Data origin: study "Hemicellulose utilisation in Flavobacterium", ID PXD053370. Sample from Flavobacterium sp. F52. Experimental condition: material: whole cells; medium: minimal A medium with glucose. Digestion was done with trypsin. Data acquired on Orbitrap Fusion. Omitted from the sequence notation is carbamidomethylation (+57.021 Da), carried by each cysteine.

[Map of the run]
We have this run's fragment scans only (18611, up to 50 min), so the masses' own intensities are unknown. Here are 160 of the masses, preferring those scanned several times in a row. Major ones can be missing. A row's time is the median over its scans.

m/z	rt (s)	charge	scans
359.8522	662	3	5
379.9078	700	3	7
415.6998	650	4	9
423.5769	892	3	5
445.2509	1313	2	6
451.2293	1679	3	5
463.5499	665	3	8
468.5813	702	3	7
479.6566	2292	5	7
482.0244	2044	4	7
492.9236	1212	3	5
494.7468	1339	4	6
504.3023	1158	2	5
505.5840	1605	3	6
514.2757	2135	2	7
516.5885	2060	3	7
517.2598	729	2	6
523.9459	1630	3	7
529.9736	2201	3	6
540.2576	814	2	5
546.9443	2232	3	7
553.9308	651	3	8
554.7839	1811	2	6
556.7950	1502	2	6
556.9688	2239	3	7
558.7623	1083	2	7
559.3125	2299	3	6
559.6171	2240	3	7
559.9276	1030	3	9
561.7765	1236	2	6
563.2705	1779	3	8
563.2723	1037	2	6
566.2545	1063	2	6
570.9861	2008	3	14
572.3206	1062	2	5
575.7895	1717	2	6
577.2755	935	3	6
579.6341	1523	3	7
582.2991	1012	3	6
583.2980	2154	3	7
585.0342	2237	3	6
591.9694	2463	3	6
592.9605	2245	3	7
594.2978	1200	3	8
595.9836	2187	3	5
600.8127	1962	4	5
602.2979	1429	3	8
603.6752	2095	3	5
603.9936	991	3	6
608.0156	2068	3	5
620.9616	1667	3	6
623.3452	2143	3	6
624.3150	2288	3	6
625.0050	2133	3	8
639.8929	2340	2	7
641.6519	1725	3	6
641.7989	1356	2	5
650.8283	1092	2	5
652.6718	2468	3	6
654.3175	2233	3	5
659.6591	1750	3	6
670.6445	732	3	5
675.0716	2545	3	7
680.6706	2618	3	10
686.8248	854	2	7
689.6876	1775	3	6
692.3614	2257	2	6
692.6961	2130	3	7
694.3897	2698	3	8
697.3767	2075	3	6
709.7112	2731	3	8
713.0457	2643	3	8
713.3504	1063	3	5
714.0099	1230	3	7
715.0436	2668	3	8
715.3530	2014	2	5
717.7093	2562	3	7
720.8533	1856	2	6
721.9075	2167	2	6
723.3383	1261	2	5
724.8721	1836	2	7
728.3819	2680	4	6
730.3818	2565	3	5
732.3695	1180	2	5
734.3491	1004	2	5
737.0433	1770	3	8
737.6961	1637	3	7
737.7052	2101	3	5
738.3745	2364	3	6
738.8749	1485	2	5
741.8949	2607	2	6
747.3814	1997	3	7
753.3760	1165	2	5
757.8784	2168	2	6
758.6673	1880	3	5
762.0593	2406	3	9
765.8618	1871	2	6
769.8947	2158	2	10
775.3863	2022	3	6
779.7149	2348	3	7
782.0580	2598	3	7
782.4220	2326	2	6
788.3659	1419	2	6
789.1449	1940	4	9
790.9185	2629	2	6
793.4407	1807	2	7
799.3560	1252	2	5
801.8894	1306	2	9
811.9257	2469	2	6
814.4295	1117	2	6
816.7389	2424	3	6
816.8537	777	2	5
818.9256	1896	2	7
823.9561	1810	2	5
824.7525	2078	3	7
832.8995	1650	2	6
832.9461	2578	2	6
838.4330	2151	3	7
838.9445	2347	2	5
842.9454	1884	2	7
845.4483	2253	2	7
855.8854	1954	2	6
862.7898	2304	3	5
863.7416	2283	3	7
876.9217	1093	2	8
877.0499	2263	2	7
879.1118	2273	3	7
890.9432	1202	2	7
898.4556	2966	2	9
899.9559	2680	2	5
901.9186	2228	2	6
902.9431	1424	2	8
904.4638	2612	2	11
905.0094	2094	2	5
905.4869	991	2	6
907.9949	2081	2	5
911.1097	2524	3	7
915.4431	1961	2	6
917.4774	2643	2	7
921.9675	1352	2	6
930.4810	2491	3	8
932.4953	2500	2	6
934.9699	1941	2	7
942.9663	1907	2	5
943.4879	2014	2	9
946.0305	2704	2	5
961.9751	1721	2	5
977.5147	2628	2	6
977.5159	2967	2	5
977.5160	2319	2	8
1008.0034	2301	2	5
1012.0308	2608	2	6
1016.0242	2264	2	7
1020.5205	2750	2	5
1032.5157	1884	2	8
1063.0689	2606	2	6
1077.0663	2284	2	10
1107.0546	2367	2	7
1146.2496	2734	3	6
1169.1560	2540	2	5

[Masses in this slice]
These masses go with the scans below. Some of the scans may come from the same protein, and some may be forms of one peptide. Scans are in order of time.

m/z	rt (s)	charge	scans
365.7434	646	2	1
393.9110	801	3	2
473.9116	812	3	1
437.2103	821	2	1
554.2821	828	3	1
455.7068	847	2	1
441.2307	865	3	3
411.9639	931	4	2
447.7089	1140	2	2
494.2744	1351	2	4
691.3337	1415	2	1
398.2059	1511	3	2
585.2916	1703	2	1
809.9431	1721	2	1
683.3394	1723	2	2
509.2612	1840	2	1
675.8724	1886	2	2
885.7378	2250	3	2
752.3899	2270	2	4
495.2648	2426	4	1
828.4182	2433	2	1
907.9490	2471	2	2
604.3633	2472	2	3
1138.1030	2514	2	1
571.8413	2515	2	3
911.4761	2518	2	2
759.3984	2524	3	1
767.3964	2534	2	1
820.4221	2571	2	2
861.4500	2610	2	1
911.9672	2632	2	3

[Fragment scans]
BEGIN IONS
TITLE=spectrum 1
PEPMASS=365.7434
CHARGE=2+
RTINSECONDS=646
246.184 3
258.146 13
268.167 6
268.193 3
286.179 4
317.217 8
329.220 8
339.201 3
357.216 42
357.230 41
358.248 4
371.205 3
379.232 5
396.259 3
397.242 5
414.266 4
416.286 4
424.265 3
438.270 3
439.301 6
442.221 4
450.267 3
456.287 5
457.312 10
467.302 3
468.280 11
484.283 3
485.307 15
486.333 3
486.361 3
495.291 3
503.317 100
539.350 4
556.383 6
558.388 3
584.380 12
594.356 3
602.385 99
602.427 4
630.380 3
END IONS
Fragment matches:
246.184 → y2
258.146 → internal SVA
317.217 → y3
357.230 → precursor-NH3^2+
396.259 → b4-H2O
397.242 → b4-NH3
414.266 → b4
416.286 → y4
457.312 → a5
467.302 → b5-H2O
468.280 → b5-NH3
485.307 → b5
503.317 → y5
556.383 → a6
584.380 → b6
602.385 → y6
Possible peptides:
* KVSVAVK [99%]

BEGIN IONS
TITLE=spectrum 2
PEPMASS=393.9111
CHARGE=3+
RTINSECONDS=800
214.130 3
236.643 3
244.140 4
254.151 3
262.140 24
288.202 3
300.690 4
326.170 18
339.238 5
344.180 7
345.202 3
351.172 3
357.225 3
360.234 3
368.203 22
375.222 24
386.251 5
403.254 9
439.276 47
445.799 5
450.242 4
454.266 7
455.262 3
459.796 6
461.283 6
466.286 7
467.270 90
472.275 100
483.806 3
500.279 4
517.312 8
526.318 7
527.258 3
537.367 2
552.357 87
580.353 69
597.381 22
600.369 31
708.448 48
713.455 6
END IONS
Fragment matches:
214.130 → b2
236.643 → y4^2+
254.151 → internal PGV
262.140 → y2
300.690 → y5^2+
326.170 → internal PID
339.238 → internal IKP
351.172 → b4-NH3
357.225 → y6^2+
368.203 → b4
375.222 → y3
403.254 → b8^2+
439.276 → a5
450.242 → b5-NH3
454.266 → y4-H2O
459.796 → b9^2+
467.270 → b5
472.275 → y4
483.806 → y9^2+
517.312 → b10^2+
552.357 → a6
580.353 → b6
600.369 → y5
708.448 → b7
713.455 → y6
Possible peptides:
* GRPGVIKPIDK [99%]

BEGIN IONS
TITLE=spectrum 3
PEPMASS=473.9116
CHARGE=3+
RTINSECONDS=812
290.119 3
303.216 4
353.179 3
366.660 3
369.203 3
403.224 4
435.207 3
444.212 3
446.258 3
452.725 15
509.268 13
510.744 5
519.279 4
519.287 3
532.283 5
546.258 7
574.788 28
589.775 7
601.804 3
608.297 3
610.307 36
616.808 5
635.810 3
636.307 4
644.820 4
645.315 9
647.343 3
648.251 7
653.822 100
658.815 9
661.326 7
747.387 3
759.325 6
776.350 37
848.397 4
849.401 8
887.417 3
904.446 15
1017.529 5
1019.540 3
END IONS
Fragment matches:
452.725 → y8^2+
509.268 → y9^2+
644.820 → y12-H2O^2+
645.315 → y12-NH3^2+
653.822 → y12^2+
661.326 → y6
759.325 → y7-NH3
776.350 → y7
887.417 → y8-NH3
904.446 → y8
1017.529 → y9
Possible peptides:
* LMSAIKDAETGQR [85%]
* none of these [15%]

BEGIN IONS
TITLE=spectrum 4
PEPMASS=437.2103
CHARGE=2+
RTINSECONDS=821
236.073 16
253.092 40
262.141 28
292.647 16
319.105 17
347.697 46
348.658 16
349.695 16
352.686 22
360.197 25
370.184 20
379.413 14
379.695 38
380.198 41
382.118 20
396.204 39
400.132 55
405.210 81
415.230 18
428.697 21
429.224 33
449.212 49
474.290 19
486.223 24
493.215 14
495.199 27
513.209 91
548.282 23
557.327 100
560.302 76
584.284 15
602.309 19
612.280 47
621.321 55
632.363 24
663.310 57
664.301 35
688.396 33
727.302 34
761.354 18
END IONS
Fragment matches: no assignments
Possible peptides: none found

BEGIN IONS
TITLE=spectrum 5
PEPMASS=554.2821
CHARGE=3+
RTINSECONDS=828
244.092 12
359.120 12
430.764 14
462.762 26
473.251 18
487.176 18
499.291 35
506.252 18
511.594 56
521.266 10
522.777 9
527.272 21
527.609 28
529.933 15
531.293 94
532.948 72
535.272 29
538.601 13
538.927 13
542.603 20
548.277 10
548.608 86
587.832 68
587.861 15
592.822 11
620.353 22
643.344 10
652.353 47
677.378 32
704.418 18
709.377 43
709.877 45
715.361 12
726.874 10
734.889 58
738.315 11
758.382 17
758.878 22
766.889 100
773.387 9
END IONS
Fragment matches:
244.092 → b3
359.120 → internal DNE
430.764 → y7-CH4SO^2+
462.762 → y7^2+
473.251 → y11^3+
487.176 → b5
499.291 → y8-CH4SO^2+
511.594 → y12^3+
522.777 → y8-NH3^2+
531.293 → y8^2+
532.948 → precursor-CH4SO^3+
535.272 → y13^3+
548.277 → precursor-H2O^3+
548.608 → precursor-NH3^3+
587.832 → y9^2+
620.353 → y10-CH4SO^2+
643.344 → y10-H2O^2+
652.353 → y10^2+
677.378 → y11-CH4SO^2+
704.418 → y6-CH4SO
709.377 → y11^2+
709.877 → y11^2+ isotope
734.889 → y12-CH4SO^2+
758.382 → y12-NH3^2+
758.878 → y12-NH3^2+ isotope
766.889 → y12^2+
Possible peptides:
* GADNELHRPVM(ox)IHR [90%]

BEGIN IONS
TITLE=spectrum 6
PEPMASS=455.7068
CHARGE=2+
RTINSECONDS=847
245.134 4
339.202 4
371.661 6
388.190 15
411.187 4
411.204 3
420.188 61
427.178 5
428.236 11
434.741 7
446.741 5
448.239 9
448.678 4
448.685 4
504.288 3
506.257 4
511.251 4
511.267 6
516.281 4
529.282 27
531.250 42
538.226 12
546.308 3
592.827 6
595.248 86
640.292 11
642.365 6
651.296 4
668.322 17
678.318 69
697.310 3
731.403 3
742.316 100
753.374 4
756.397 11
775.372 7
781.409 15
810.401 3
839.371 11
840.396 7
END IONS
Fragment matches:
371.661 → y6^2+
388.190 → y7-CH4SO^2+
420.188 → y7^2+
531.250 → y5-CH4SO
538.226 → y4
595.248 → y5
678.318 → y6-CH4SO
742.316 → y6
775.372 → y7-CH4SO
839.371 → y7
Possible peptides:
* APFGSM(ox)ER [99%]

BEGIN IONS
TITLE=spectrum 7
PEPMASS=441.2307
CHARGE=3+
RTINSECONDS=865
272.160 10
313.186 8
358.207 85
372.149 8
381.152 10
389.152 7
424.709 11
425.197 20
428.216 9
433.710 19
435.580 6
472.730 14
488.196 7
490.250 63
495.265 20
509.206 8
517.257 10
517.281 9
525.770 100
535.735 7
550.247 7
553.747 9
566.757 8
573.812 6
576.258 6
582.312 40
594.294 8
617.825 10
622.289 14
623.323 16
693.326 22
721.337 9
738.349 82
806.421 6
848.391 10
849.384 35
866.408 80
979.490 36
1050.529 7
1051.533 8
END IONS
Fragment matches:
272.160 → b3
313.186 → internal ALQ
358.207 → y3
372.149 → internal QDQ
381.152 → internal DQH
425.197 → y7-NH3^2+
433.710 → y7^2+
490.250 → y8^2+
495.265 → y4
509.206 → internal QDQH
517.257 → y9-NH3^2+
525.770 → y9^2+
582.312 → y10^2+
617.825 → y11^2+
623.323 → y5
738.349 → y6
848.391 → y7-H2O
849.384 → y7-NH3
866.408 → y7
979.490 → y8
1050.529 → y9
1051.533 → y9 isotope
Possible peptides:
* SAIALQDQHPNK [99%]

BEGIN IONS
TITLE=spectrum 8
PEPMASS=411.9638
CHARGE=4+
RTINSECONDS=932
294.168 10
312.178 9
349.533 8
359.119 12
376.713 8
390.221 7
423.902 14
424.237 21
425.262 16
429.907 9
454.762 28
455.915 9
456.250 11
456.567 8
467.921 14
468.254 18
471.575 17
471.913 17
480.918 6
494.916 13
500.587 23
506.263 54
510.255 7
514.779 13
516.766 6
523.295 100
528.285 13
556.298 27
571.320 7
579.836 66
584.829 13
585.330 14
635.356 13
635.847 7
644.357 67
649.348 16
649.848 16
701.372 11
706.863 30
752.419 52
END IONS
Relative to scan 5, the neutral mass is about 16.00 Da lighter. Shifted by that mass, divided by the ion's charge: that scan's y7^2+ to 454.762, y8^2+ to 523.295, y9^2+ to 579.836, y10^2+ to 644.357, y11^2+ to 701.372.
Fragment matches:
294.168 → y2-H2O
312.178 → y2
359.119 → internal DNE
376.713 → y6^2+
425.262 → y3
429.907 → y10^3+
454.762 → y7^2+
467.921 → y11^3+
468.254 → y11^3+ isotope
506.263 → y12^3+
514.779 → y8-NH3^2+
523.295 → y8^2+
556.298 → y4
571.320 → y9-NH3^2+
579.836 → y9^2+
635.356 → y10-H2O^2+
635.847 → y10-NH3^2+
644.357 → y10^2+
701.372 → y11^2+
752.419 → y6
Possible peptides:
* GADNELHRPVMIHR [99%]

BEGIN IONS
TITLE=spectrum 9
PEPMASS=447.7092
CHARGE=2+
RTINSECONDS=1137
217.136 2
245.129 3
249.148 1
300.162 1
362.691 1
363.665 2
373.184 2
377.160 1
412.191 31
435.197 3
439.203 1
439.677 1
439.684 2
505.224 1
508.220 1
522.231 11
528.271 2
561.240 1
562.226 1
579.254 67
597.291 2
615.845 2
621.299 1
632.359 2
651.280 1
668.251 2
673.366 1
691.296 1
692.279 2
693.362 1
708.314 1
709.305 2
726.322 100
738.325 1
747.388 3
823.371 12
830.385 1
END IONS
Relative to scan 6, the neutral mass is about 16.00 Da lighter. Shifted by that mass, divided by the ion's charge: that scan's y4 to 522.231, y5 to 579.254, y6 to 726.322, y6^2+ to 363.665, y7 to 823.371.
Fragment matches:
245.129 → internal PF
363.665 → y6^2+
373.184 → b4
412.191 → y7^2+
435.197 → y3
522.231 → y4
561.240 → y5-H2O
562.226 → y5-NH3
579.254 → y5
708.314 → y6-H2O
726.322 → y6
823.371 → y7
Possible peptides:
* APFGSMER [99%]

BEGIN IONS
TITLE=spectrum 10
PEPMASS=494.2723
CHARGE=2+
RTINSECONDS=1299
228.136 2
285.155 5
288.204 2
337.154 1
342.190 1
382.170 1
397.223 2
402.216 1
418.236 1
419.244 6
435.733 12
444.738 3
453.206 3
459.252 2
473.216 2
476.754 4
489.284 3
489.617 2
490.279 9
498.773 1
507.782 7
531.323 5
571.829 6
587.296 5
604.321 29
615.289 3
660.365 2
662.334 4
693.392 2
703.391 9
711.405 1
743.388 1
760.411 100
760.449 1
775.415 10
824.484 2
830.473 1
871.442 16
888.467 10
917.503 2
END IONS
Fragment matches:
228.136 → b2
285.155 → b3
288.204 → y2
402.216 → y3-NH3
419.244 → y3
444.738 → y8^2+
490.279 → y4
587.296 → y5-NH3
604.321 → y5
703.391 → y6
743.388 → y7-NH3
760.411 → y7
871.442 → y8-NH3
888.467 → y8
Possible peptides:
* VQGVNAMIR [99%]

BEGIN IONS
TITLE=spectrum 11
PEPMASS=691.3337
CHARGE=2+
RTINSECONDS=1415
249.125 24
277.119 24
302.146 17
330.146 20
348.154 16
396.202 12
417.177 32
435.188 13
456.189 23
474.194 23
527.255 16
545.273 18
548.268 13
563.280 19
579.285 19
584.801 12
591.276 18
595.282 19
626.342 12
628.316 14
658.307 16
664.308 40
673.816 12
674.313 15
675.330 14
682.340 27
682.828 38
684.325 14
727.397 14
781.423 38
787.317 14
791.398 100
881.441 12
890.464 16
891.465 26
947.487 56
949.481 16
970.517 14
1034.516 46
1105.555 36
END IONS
Fragment matches:
249.125 → a2
277.119 → b2
330.146 → b3-H2O
348.154 → b3
396.202 → y7^2+
417.177 → b4-H2O
435.188 → b4
474.194 → b5-H2O
563.280 → a6
591.276 → b6
674.313 → b7-H2O
682.828 → precursor-NH3^2+
727.397 → y7-CH4SO
791.398 → y7
890.464 → y8
947.487 → y9
970.517 → y10-CH4SO
1034.516 → y10
1105.555 → y11
Possible peptides:
* EFASGVTPM(ox)EVAK [90%]

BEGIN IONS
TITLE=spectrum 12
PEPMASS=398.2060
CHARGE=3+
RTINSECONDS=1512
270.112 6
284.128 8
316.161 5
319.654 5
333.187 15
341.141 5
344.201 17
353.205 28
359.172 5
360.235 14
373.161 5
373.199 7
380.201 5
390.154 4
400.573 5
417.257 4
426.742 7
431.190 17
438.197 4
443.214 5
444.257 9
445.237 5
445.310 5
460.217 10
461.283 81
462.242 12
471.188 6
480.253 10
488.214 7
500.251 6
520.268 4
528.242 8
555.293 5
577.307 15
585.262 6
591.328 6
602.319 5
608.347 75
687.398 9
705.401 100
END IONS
Fragment matches:
270.112 → b3
341.141 → b4
344.201 → y6-H2O^2+
353.205 → y6^2+
360.235 → y3
426.742 → y7^2+
431.190 → internal PDAF
444.257 → y4-NH3
460.217 → a5
461.283 → y4
462.242 → internal FTGR
488.214 → b5
528.242 → internal PDAFP
585.262 → b6
591.328 → y5-NH3
608.347 → y5
687.398 → y6-H2O
705.401 → y6
Possible peptides:
* GPDAFPFTGRK [99%]

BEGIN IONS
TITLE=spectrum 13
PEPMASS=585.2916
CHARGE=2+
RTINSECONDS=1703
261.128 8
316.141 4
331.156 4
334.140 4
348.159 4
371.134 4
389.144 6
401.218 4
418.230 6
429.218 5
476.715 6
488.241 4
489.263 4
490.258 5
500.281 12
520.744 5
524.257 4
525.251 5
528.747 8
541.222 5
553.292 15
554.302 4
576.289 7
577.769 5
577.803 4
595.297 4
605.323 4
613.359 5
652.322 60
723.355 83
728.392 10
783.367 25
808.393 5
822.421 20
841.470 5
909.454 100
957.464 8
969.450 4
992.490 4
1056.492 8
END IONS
Fragment matches:
261.128 → b2
334.140 → internal M(ox)SV
348.159 → b3
429.218 → b4-H2O
524.257 → y3
528.747 → y9^2+
553.292 → precursor-CH4SO^2+
576.289 → precursor-H2O^2+
595.297 → y4
652.322 → y5
723.355 → y6
822.421 → y7
909.454 → y8
992.490 → y9-CH4SO
1056.492 → y9
Possible peptides:
* IM(ox)SVAGAYWR [99%]

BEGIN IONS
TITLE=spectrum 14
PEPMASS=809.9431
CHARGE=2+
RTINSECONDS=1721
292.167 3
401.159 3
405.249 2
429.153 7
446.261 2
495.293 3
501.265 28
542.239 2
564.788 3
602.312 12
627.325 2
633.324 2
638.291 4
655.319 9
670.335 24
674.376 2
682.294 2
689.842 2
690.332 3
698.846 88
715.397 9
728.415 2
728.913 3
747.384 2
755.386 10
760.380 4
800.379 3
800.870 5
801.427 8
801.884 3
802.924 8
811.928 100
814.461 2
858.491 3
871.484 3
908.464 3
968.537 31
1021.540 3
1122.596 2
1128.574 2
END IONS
Fragment matches:
292.167 → b2
405.249 → b3
446.261 → y4
633.324 → b5
674.376 → y6
728.415 → y13^2+
728.913 → y13^2+ isotope
801.427 → precursor-NH3^2+
858.491 → y8
968.537 → y9-H2O
Possible peptides:
* YKLNNQAIVEAVEK [90%]

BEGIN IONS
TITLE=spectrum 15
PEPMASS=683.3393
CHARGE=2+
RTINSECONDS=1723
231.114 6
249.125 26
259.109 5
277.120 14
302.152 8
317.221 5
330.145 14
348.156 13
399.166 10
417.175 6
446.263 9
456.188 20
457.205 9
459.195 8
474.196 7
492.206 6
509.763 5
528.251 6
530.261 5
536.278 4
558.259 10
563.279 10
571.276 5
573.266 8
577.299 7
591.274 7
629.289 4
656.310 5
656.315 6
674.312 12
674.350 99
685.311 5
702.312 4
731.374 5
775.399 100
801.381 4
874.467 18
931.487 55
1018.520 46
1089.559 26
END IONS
Compared with scan 11, this peptide measures about 15.99 Da lighter. The peaks in common include that scan's b2, b3 and b6. Moved by the same mass: that scan's y7 to 775.399, y8 to 874.467, y9 to 931.487, y10 to 1018.520, y11 to 1089.559.
Fragment matches:
249.125 → a2
259.109 → b2-H2O
277.120 → b2
317.221 → y3
330.145 → b3-H2O
348.156 → b3
417.175 → b4-H2O
446.263 → y4
474.196 → b5-H2O
492.206 → b5
509.763 → y10^2+
528.251 → internal PMEVA
536.278 → y11-H2O^2+
563.279 → a6
573.266 → b6-H2O
577.299 → y5
591.274 → b6
674.312 → b7-H2O
674.350 → y6
775.399 → y7
874.467 → y8
931.487 → y9
1018.520 → y10
1089.559 → y11
Possible peptides:
* EFASGVTPMEVAK [99%]

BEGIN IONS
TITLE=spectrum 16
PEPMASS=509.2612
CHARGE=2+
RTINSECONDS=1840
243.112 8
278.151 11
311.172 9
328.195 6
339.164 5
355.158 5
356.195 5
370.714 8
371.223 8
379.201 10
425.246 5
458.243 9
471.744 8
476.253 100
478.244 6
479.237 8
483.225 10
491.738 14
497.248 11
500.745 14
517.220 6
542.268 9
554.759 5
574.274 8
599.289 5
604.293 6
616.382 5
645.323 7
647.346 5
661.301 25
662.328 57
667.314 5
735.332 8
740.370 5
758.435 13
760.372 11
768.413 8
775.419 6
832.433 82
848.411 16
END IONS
Fragment matches:
243.112 → b3
278.151 → y2
328.195 → a4
339.164 → b4-NH3
356.195 → b4
379.201 → y3
458.243 → y4-H2O
471.744 → y8-H2O^2+
476.253 → y4
500.745 → precursor-NH3^2+
542.268 → b5
662.328 → y5
740.370 → b7
775.419 → y6
832.433 → y7
Possible peptides:
* GQGLWPTMK [99%]

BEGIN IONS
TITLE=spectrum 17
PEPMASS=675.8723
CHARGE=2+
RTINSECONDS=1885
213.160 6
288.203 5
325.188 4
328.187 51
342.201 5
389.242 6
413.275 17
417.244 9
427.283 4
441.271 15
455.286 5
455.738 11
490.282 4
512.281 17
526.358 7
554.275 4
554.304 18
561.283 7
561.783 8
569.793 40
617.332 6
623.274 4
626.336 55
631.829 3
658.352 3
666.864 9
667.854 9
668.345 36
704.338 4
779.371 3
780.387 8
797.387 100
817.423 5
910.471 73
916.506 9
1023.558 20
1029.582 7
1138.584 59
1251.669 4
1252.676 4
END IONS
Fragment matches:
213.160 → b2
288.203 → y2
328.187 → b3
342.201 → internal LDL
413.275 → a4
417.244 → y3
441.271 → b4
455.286 → internal LDLL
455.738 → y7^2+
512.281 → y8^2+
554.304 → y4
561.283 → y9-NH3^2+
561.783 → y9-NH3^2+ isotope
569.793 → y9^2+
617.332 → y10-H2O^2+
626.336 → y10^2+
666.864 → precursor-H2O^2+
668.345 → y5
779.371 → y6-H2O
797.387 → y6
910.471 → y7
1023.558 → y8
1138.584 → y9
1251.669 → y10
1252.676 → y10 isotope
Possible peptides:
* VLDLLENHEIR [99%]

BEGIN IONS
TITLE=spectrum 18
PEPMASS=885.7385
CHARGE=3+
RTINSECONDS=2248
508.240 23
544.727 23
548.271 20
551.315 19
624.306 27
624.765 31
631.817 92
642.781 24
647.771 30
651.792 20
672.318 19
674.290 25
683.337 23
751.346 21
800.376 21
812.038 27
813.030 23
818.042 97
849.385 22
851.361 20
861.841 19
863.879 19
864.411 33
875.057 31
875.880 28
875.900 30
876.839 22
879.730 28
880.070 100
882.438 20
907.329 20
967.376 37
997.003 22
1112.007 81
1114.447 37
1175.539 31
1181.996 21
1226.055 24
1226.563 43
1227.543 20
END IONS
Fragment matches:
551.315 → y4
631.817 → y10^2+
879.730 → precursor-H2O^3+
880.070 → precursor-NH3^3+
1175.539 → y19^2+
1181.996 → b20-H2O^2+
1226.055 → y20^2+
1226.563 → y20^2+ isotope
Possible peptides:
* GFTQDDAHIFCTPEQLDEEFKK [60%]
* none of these [40%]

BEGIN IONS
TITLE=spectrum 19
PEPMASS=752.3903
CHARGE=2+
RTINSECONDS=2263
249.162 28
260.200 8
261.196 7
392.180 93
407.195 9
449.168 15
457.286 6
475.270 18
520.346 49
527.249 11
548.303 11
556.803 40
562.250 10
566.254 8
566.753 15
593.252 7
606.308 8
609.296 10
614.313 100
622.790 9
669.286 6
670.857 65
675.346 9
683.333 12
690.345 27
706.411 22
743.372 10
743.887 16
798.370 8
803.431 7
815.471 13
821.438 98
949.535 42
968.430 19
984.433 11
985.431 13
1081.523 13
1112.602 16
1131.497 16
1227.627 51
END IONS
Fragment matches:
249.162 → a2
260.200 → y2
392.180 → b3
407.195 → internal DYK
449.168 → internal DADF
475.270 → y8^2+
520.346 → y4
556.803 → y9^2+
566.254 → b9^2+
614.313 → y10^2+
622.790 → b10^2+
670.857 → y11^2+
683.333 → b5
706.411 → y6
743.372 → precursor-H2O^2+
743.887 → precursor-NH3^2+
798.370 → b6
803.431 → y7-H2O
821.438 → y7
949.535 → y8
984.433 → b8
985.431 → b8 isotope
1112.602 → y9
1131.497 → b9
1227.627 → y10
Possible peptides:
* YIDYKDADFLLK [99%]

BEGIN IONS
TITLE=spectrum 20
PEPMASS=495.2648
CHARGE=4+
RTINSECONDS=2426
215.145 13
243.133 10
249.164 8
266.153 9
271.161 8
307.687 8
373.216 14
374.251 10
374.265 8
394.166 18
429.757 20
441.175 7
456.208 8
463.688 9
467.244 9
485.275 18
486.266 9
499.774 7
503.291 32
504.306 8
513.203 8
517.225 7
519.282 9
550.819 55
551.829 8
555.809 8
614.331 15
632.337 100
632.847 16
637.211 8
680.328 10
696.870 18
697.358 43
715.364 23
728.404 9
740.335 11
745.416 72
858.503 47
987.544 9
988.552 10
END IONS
Fragment matches:
243.133 → internal LE
373.216 → y6^2+
374.251 → y3
429.757 → y7^2+
485.275 → b4
486.266 → y4-NH3
503.291 → y4
519.282 → internal YLEL
550.819 → y9^2+
614.331 → y5-H2O
632.337 → y5
696.870 → y11^2+
697.358 → b6-H2O
715.364 → b6
728.404 → y6-NH3
745.416 → y6
858.503 → y7
987.544 → y8
988.552 → y8 isotope
Possible peptides:
* QKDLTEYLELLEEAKR [99%]

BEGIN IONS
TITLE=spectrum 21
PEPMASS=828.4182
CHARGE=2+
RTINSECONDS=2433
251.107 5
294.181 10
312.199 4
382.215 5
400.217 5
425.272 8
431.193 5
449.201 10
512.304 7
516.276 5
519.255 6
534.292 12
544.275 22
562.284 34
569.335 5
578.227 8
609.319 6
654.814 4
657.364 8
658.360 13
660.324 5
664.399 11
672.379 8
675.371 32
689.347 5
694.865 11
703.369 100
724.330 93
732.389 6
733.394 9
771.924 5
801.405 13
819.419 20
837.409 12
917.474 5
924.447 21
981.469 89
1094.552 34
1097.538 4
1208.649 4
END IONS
Fragment matches:
425.272 → internal PTLL
431.193 → b4-H2O
449.201 → b4
534.292 → a5
544.275 → b5-H2O
562.284 → b5
578.227 → internal PFM(ox)GE
657.364 → b6-H2O
675.371 → b6
703.369 → y13^2+
724.330 → y6
732.389 → b7
801.405 → b8-H2O
819.419 → b8
837.409 → y7
917.474 → y9-CH4SO
924.447 → y8
981.469 → y9
1094.552 → y10
Possible peptides:
* YSPTLLGSIPFM(ox)GEK [99%]

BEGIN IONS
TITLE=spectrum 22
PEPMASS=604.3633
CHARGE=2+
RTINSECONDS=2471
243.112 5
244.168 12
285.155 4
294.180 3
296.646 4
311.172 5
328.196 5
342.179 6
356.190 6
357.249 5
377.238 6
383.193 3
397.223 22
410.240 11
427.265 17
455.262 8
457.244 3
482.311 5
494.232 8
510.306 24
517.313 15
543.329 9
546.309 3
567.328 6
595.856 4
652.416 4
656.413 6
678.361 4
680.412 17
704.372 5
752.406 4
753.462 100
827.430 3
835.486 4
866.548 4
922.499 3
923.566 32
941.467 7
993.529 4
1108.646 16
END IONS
Fragment matches:
244.168 → y2
285.155 → b3
342.179 → b4
356.190 → internal GQGL
357.249 → y3
377.238 → y6^2+
397.223 → internal PLW
427.265 → a5
455.262 → b5
510.306 → internal LPLW
543.329 → y4
546.309 → y10-NH3^2+
595.856 → precursor-NH3^2+
656.413 → y5
753.462 → y6
866.548 → y7
923.566 → y8
1108.646 → y10
Possible peptides:
* VGQGLPLWLPK [99%]

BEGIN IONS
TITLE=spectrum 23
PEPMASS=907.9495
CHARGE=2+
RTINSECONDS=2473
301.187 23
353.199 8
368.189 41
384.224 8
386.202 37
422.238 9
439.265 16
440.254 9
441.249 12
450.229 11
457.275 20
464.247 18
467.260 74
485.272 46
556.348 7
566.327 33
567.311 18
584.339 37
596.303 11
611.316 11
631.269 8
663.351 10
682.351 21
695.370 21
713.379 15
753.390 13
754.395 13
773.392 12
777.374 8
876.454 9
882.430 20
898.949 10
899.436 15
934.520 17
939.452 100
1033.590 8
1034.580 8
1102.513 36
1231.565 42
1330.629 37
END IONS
Fragment matches:
301.187 → y3
368.189 → b4-H2O
386.202 → b4
457.275 → a5
464.247 → y4
467.260 → b5-H2O
485.272 → b5
566.327 → b6-H2O
567.311 → b6-NH3
584.339 → b6
611.316 → y5
682.351 → y6
695.370 → b7-H2O
713.379 → b7
753.390 → y7
876.454 → b8
882.430 → y8
898.949 → precursor-H2O^2+
899.436 → precursor-NH3^2+
939.452 → y9
1102.513 → y10
1231.565 → y11
1330.629 → y12
Possible peptides:
* GLNTVVEYGEAAFYGPK [99%]

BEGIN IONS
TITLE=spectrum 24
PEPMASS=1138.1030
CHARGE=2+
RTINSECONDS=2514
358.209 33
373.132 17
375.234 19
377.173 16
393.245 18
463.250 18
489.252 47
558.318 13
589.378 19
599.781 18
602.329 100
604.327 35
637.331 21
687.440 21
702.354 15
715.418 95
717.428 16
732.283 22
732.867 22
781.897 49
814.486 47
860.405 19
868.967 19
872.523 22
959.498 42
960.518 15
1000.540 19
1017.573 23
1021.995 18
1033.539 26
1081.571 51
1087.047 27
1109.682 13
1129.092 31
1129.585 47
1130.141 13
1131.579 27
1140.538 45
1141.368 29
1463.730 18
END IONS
Fragment matches:
358.209 → b3
375.234 → y3
489.252 → b4
589.378 → y5
602.329 → b5
715.418 → b6
814.486 → b7
959.498 → y17^2+
1000.540 → b9
1017.573 → y9
1081.571 → y19^2+
1129.092 → precursor-H2O^2+
1129.585 → b10
Possible peptides:
* IPFMLIVGEEEEKNGTISIR [99%]

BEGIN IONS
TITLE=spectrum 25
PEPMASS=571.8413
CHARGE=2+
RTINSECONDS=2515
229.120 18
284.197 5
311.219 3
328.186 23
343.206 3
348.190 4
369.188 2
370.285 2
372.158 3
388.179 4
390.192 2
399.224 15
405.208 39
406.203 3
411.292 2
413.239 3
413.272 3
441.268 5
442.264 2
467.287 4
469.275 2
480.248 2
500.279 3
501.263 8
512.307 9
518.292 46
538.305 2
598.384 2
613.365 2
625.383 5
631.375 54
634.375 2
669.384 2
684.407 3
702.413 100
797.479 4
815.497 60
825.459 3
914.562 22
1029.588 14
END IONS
Fragment matches:
229.120 → b2
284.197 → internal VLA
328.186 → b3
348.190 → y3
388.179 → y4-NH3
399.224 → internal DVLA
405.208 → y4
413.272 → a4
441.268 → b4
500.279 → y5-H2O
501.263 → y5-NH3
512.307 → b5
518.292 → y5
613.365 → y6-H2O
631.375 → y6
684.407 → y7-H2O
702.413 → y7
797.479 → y8-H2O
815.497 → y8
914.562 → y9
1029.588 → y10
Possible peptides:
* IDVLALIGNSK [99%]

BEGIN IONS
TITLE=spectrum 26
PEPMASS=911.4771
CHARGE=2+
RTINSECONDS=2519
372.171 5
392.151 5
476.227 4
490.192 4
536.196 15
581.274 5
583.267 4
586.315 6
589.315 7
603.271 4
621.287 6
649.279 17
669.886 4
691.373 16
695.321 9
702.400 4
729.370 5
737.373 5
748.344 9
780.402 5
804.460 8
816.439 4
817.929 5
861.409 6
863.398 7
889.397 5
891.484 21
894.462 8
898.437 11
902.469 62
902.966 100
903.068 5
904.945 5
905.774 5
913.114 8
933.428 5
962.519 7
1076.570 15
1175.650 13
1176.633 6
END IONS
Fragment matches:
476.227 → y4
586.315 → b5
589.315 → y5
702.400 → y6
729.370 → b12-H2O^2+
861.409 → b7-NH3
902.469 → precursor-H2O^2+
902.966 → precursor-NH3^2+
Possible peptides:
* QKDLTEYLELLEEAK [90%]
Likely interfering peptide: GSFEDIVNASINTTLSR (2+), giving b5 536.196, b6 649.279, y6 691.373, y7 804.460, y8 891.484, b9 933.428, y10 1076.570

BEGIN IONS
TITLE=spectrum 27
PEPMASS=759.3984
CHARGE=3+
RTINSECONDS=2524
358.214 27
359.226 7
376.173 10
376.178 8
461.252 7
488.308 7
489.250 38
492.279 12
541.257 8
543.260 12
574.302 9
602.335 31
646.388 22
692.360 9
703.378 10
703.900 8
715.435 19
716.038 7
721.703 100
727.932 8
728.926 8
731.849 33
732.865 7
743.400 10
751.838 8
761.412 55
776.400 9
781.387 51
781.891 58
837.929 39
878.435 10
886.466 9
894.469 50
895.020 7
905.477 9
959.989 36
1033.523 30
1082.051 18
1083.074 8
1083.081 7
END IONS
Relative to scan 24, the neutral mass is about 0.98 Da heavier. Shared peaks include scan 24's b3, b4 and b5. Shifted by that mass, divided by the ion's charge: that scan's y17^2+ to 959.989, y19^2+ to 1082.051.
Fragment matches:
358.214 → b3
489.250 → b4
574.302 → y10^2+
602.335 → b5
646.388 → y6
721.703 → y19^3+
731.849 → y13^2+
743.400 → y7-H2O
761.412 → y7
781.387 → y14^2+
781.891 → y14^2+ isotope
837.929 → y15^2+
894.469 → y16^2+
959.989 → y17^2+
1033.523 → y18^2+
1082.051 → y19^2+
Possible peptides:
* IPFMLIVGEEEEKN(deam)GTISIR [98%]

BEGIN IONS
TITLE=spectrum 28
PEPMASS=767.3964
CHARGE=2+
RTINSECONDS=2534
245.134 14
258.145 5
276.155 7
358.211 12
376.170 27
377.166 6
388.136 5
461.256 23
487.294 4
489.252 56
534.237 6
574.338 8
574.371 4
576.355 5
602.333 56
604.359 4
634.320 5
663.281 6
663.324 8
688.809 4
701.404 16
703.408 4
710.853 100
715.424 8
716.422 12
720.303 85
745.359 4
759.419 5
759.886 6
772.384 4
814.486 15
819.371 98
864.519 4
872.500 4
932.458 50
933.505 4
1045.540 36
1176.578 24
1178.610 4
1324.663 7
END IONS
Relative to scan 24, the neutral mass is about 741.41 Da lighter. The peaks in common include scan 24's b3, b4, b5, b6 and b7. Shifted by that mass, divided by the ion's charge: scan 24's y9 to 276.155 (y2 here), y19^2+ to 710.853 (y12^2+ here).
Fragment matches:
245.134 → internal ML
258.145 → y2-H2O
276.155 → y2
358.211 → b3
376.170 → internal PFM
388.136 → internal EEE
461.256 → a4
489.252 → b4
534.237 → y4
574.338 → a5
602.333 → b5
663.281 → y5
701.404 → internal PFMLIV
710.853 → y12^2+
715.424 → b6
720.303 → y6
814.486 → b7
819.371 → y7
932.458 → y8
1045.540 → y9
1176.578 → y10
Possible peptides:
* IPFMLIVGEEEEK [99%]

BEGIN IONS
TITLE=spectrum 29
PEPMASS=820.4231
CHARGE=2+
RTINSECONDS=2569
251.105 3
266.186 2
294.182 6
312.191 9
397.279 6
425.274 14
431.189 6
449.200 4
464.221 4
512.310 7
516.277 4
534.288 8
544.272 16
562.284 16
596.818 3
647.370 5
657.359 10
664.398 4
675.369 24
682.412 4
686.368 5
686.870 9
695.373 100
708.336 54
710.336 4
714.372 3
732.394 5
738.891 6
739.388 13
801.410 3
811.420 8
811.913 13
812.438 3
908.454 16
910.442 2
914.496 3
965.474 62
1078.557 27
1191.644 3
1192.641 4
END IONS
Compared with scan 21, the neutral mass is about 15.99 Da lighter. The peaks in common include that scan's b4, b5, b6 and b7. Shifted by that mass, divided by the ion's charge: that scan's y6 to 708.336, y8 to 908.454, y9 to 965.474, y10 to 1078.557, y13^2+ to 695.373.
Fragment matches:
251.105 → b2
294.182 → internal PTL-H2O
312.191 → internal PTL
425.274 → internal PTLL
431.189 → b4-H2O
449.200 → b4
464.221 → y4
534.288 → a5
544.272 → b5-H2O
562.284 → b5
647.370 → a6
657.359 → b6-H2O
675.369 → b6
686.368 → y13-H2O^2+
686.870 → y13-NH3^2+
695.373 → y13^2+
708.336 → y6
714.372 → b7-H2O
732.394 → b7
738.891 → y14^2+
801.410 → b8-H2O
811.420 → precursor-H2O^2+
811.913 → precursor-NH3^2+
908.454 → y8
914.496 → b9-H2O
965.474 → y9
1078.557 → y10
1191.644 → y11
1192.641 → y11 isotope
Possible peptides:
* YSPTLLGSIPFMGEK [99%]

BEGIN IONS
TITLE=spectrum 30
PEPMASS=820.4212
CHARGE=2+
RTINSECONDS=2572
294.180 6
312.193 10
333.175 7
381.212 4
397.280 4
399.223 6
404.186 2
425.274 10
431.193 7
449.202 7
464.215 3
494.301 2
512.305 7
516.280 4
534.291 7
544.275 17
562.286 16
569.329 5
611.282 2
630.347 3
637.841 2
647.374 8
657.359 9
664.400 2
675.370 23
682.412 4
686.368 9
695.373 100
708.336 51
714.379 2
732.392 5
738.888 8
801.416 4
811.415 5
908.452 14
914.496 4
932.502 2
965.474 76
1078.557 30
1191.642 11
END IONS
Same precursor as scan 29 and at about the same time. The peaks in common include scan 29's y4, y6, y8, y9, y10, y11, y13^2+ and y14^2+.
Fragment matches:
294.180 → internal PTL-H2O
312.193 → internal PTL
333.175 → y3
399.223 → internal SPTL
425.274 → internal PTLL
431.193 → b4-H2O
449.202 → b4
464.215 → y4
534.291 → a5
544.275 → b5-H2O
562.286 → b5
569.329 → internal PTLLGS
611.282 → y5
637.841 → y12-H2O^2+
647.374 → a6
657.359 → b6-H2O
675.370 → b6
686.368 → y13-H2O^2+
695.373 → y13^2+
708.336 → y6
714.379 → b7-H2O
732.392 → b7
738.888 → y14^2+
801.416 → b8-H2O
811.415 → precursor-H2O^2+
908.452 → y8
914.496 → b9-H2O
932.502 → b9
965.474 → y9
1078.557 → y10
1191.642 → y11
Possible peptides:
* YSPTLLGSIPFMGEK [99%]

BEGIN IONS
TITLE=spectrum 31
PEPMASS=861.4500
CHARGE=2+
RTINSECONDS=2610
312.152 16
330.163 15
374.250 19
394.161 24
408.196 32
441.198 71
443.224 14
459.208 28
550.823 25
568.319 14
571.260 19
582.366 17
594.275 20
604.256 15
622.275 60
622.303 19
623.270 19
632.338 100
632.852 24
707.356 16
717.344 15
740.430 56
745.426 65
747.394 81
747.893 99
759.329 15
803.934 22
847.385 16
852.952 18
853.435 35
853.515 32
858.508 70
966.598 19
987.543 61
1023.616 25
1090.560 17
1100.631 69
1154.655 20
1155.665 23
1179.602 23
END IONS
Against scan 20, the neutral mass is about 256.14 Da lighter. The peaks in common include that scan's y3, y5, y6, y7, y8 and y9^2+. Moved by the same mass: that scan's b6 to 459.208 (b4 here).
Fragment matches:
312.152 → b3-H2O
330.163 → b3
374.250 → y3
394.161 → internal TEY
441.198 → b4-H2O
459.208 → b4
550.823 → y9^2+
594.275 → a5
604.256 → b5-H2O
622.275 → b5
632.338 → y5
717.344 → b6-H2O
745.426 → y6
747.394 → y12^2+
747.893 → y12^2+ isotope
803.934 → y13^2+
852.952 → precursor-NH3^2+
858.508 → y7
987.543 → y8
1090.560 → b9
1100.631 → y9
Possible peptides:
* DLTEYLELLEEAKR [99%]

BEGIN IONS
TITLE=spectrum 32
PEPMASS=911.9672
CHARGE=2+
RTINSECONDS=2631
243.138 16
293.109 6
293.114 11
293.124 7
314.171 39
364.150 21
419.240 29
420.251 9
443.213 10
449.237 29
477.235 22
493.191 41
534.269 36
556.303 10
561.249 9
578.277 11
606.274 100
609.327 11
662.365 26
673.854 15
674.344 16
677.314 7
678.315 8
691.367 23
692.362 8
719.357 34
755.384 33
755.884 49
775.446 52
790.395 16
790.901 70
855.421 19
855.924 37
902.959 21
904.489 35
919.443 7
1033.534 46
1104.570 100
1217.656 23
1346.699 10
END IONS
Fragment matches: no assignments
Possible peptides: no peptide assigned

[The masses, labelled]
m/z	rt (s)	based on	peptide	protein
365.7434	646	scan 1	KVSVAVK	rpsR
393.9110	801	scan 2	GRPGVIKPIDK	lepB
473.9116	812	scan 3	LMSAIKDAETGQR	histidine kinase (A0AAC9CXA0)
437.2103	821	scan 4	no label	-
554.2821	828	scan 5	GADNELHRPVM(ox)IHR	thrS
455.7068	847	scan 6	APFGSM(ox)ER	thrS
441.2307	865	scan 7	SAIALQDQHPNK	gapN
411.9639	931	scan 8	GADNELHRPVMIHR	thrS
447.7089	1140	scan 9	APFGSMER	thrS
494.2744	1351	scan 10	VQGVNAMIR	gapN
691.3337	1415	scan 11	EFASGVTPM(ox)EVAK	thrS
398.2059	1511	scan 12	GPDAFPFTGRK	gapN
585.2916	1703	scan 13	IM(ox)SVAGAYWR	thrS
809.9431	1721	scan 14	YKLNNQAIVEAVEK	-
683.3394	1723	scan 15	EFASGVTPMEVAK	thrS
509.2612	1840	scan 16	GQGLWPTMK	gapN
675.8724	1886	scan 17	VLDLLENHEIR	thrS
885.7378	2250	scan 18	GFTQDDAHIFCTPEQLDEEFKK (uncertain)	thrS, if the peptide is right
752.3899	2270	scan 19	YIDYKDADFLLK	rpsR
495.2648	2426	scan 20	QKDLTEYLELLEEAKR	thrS
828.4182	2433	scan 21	YSPTLLGSIPFM(ox)GEK	gapN
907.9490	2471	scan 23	GLNTVVEYGEAAFYGPK	thrS
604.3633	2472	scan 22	VGQGLPLWLPK	thrS
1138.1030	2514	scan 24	IPFMLIVGEEEEKNGTISIR	thrS
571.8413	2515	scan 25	IDVLALIGNSK	gapN
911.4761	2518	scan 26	QKDLTEYLELLEEAK	thrS
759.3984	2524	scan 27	IPFMLIVGEEEEKN(deam)GTISIR	thrS
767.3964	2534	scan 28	IPFMLIVGEEEEK	thrS
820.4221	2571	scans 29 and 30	YSPTLLGSIPFMGEK	gapN
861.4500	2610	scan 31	DLTEYLELLEEAKR	thrS
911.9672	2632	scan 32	no label	-

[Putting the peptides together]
- Scans 1 and 19: 2 peptides of Small ribosomal subunit protein bS18 (rpsR, A0A1G5GV17, Flavobacterium anhuiense). These scans cover residues 42-53 and 76-82 of its 98 residues.
- Scans 5, 6, 8, 9, 11, 13, 15, 17, 20, 22, 23, 24, 26, 27, 28 and 31: 12 peptides of Threonine--tRNA ligase (thrS, A0ABY0M127, Flavobacterium anhuiense). These scans cover residues 13-25, 195-204, 223-238, 257-267, 454-470, 504-525, 563-573 and 595-614 of its 648 residues. Scan 18 may belong here too.
- Scans 7, 10, 12, 16, 21, 25, 29 and 30: 6 peptides of Glyceraldehyde-3-phosphate dehydrogenase (NADP+) (gapN, A0AAC9D1B9, Flavobacterium anhuiense). These scans cover residues 45-59, 75-83, 151-159, 241-263 and 464-474 of its 526 residues.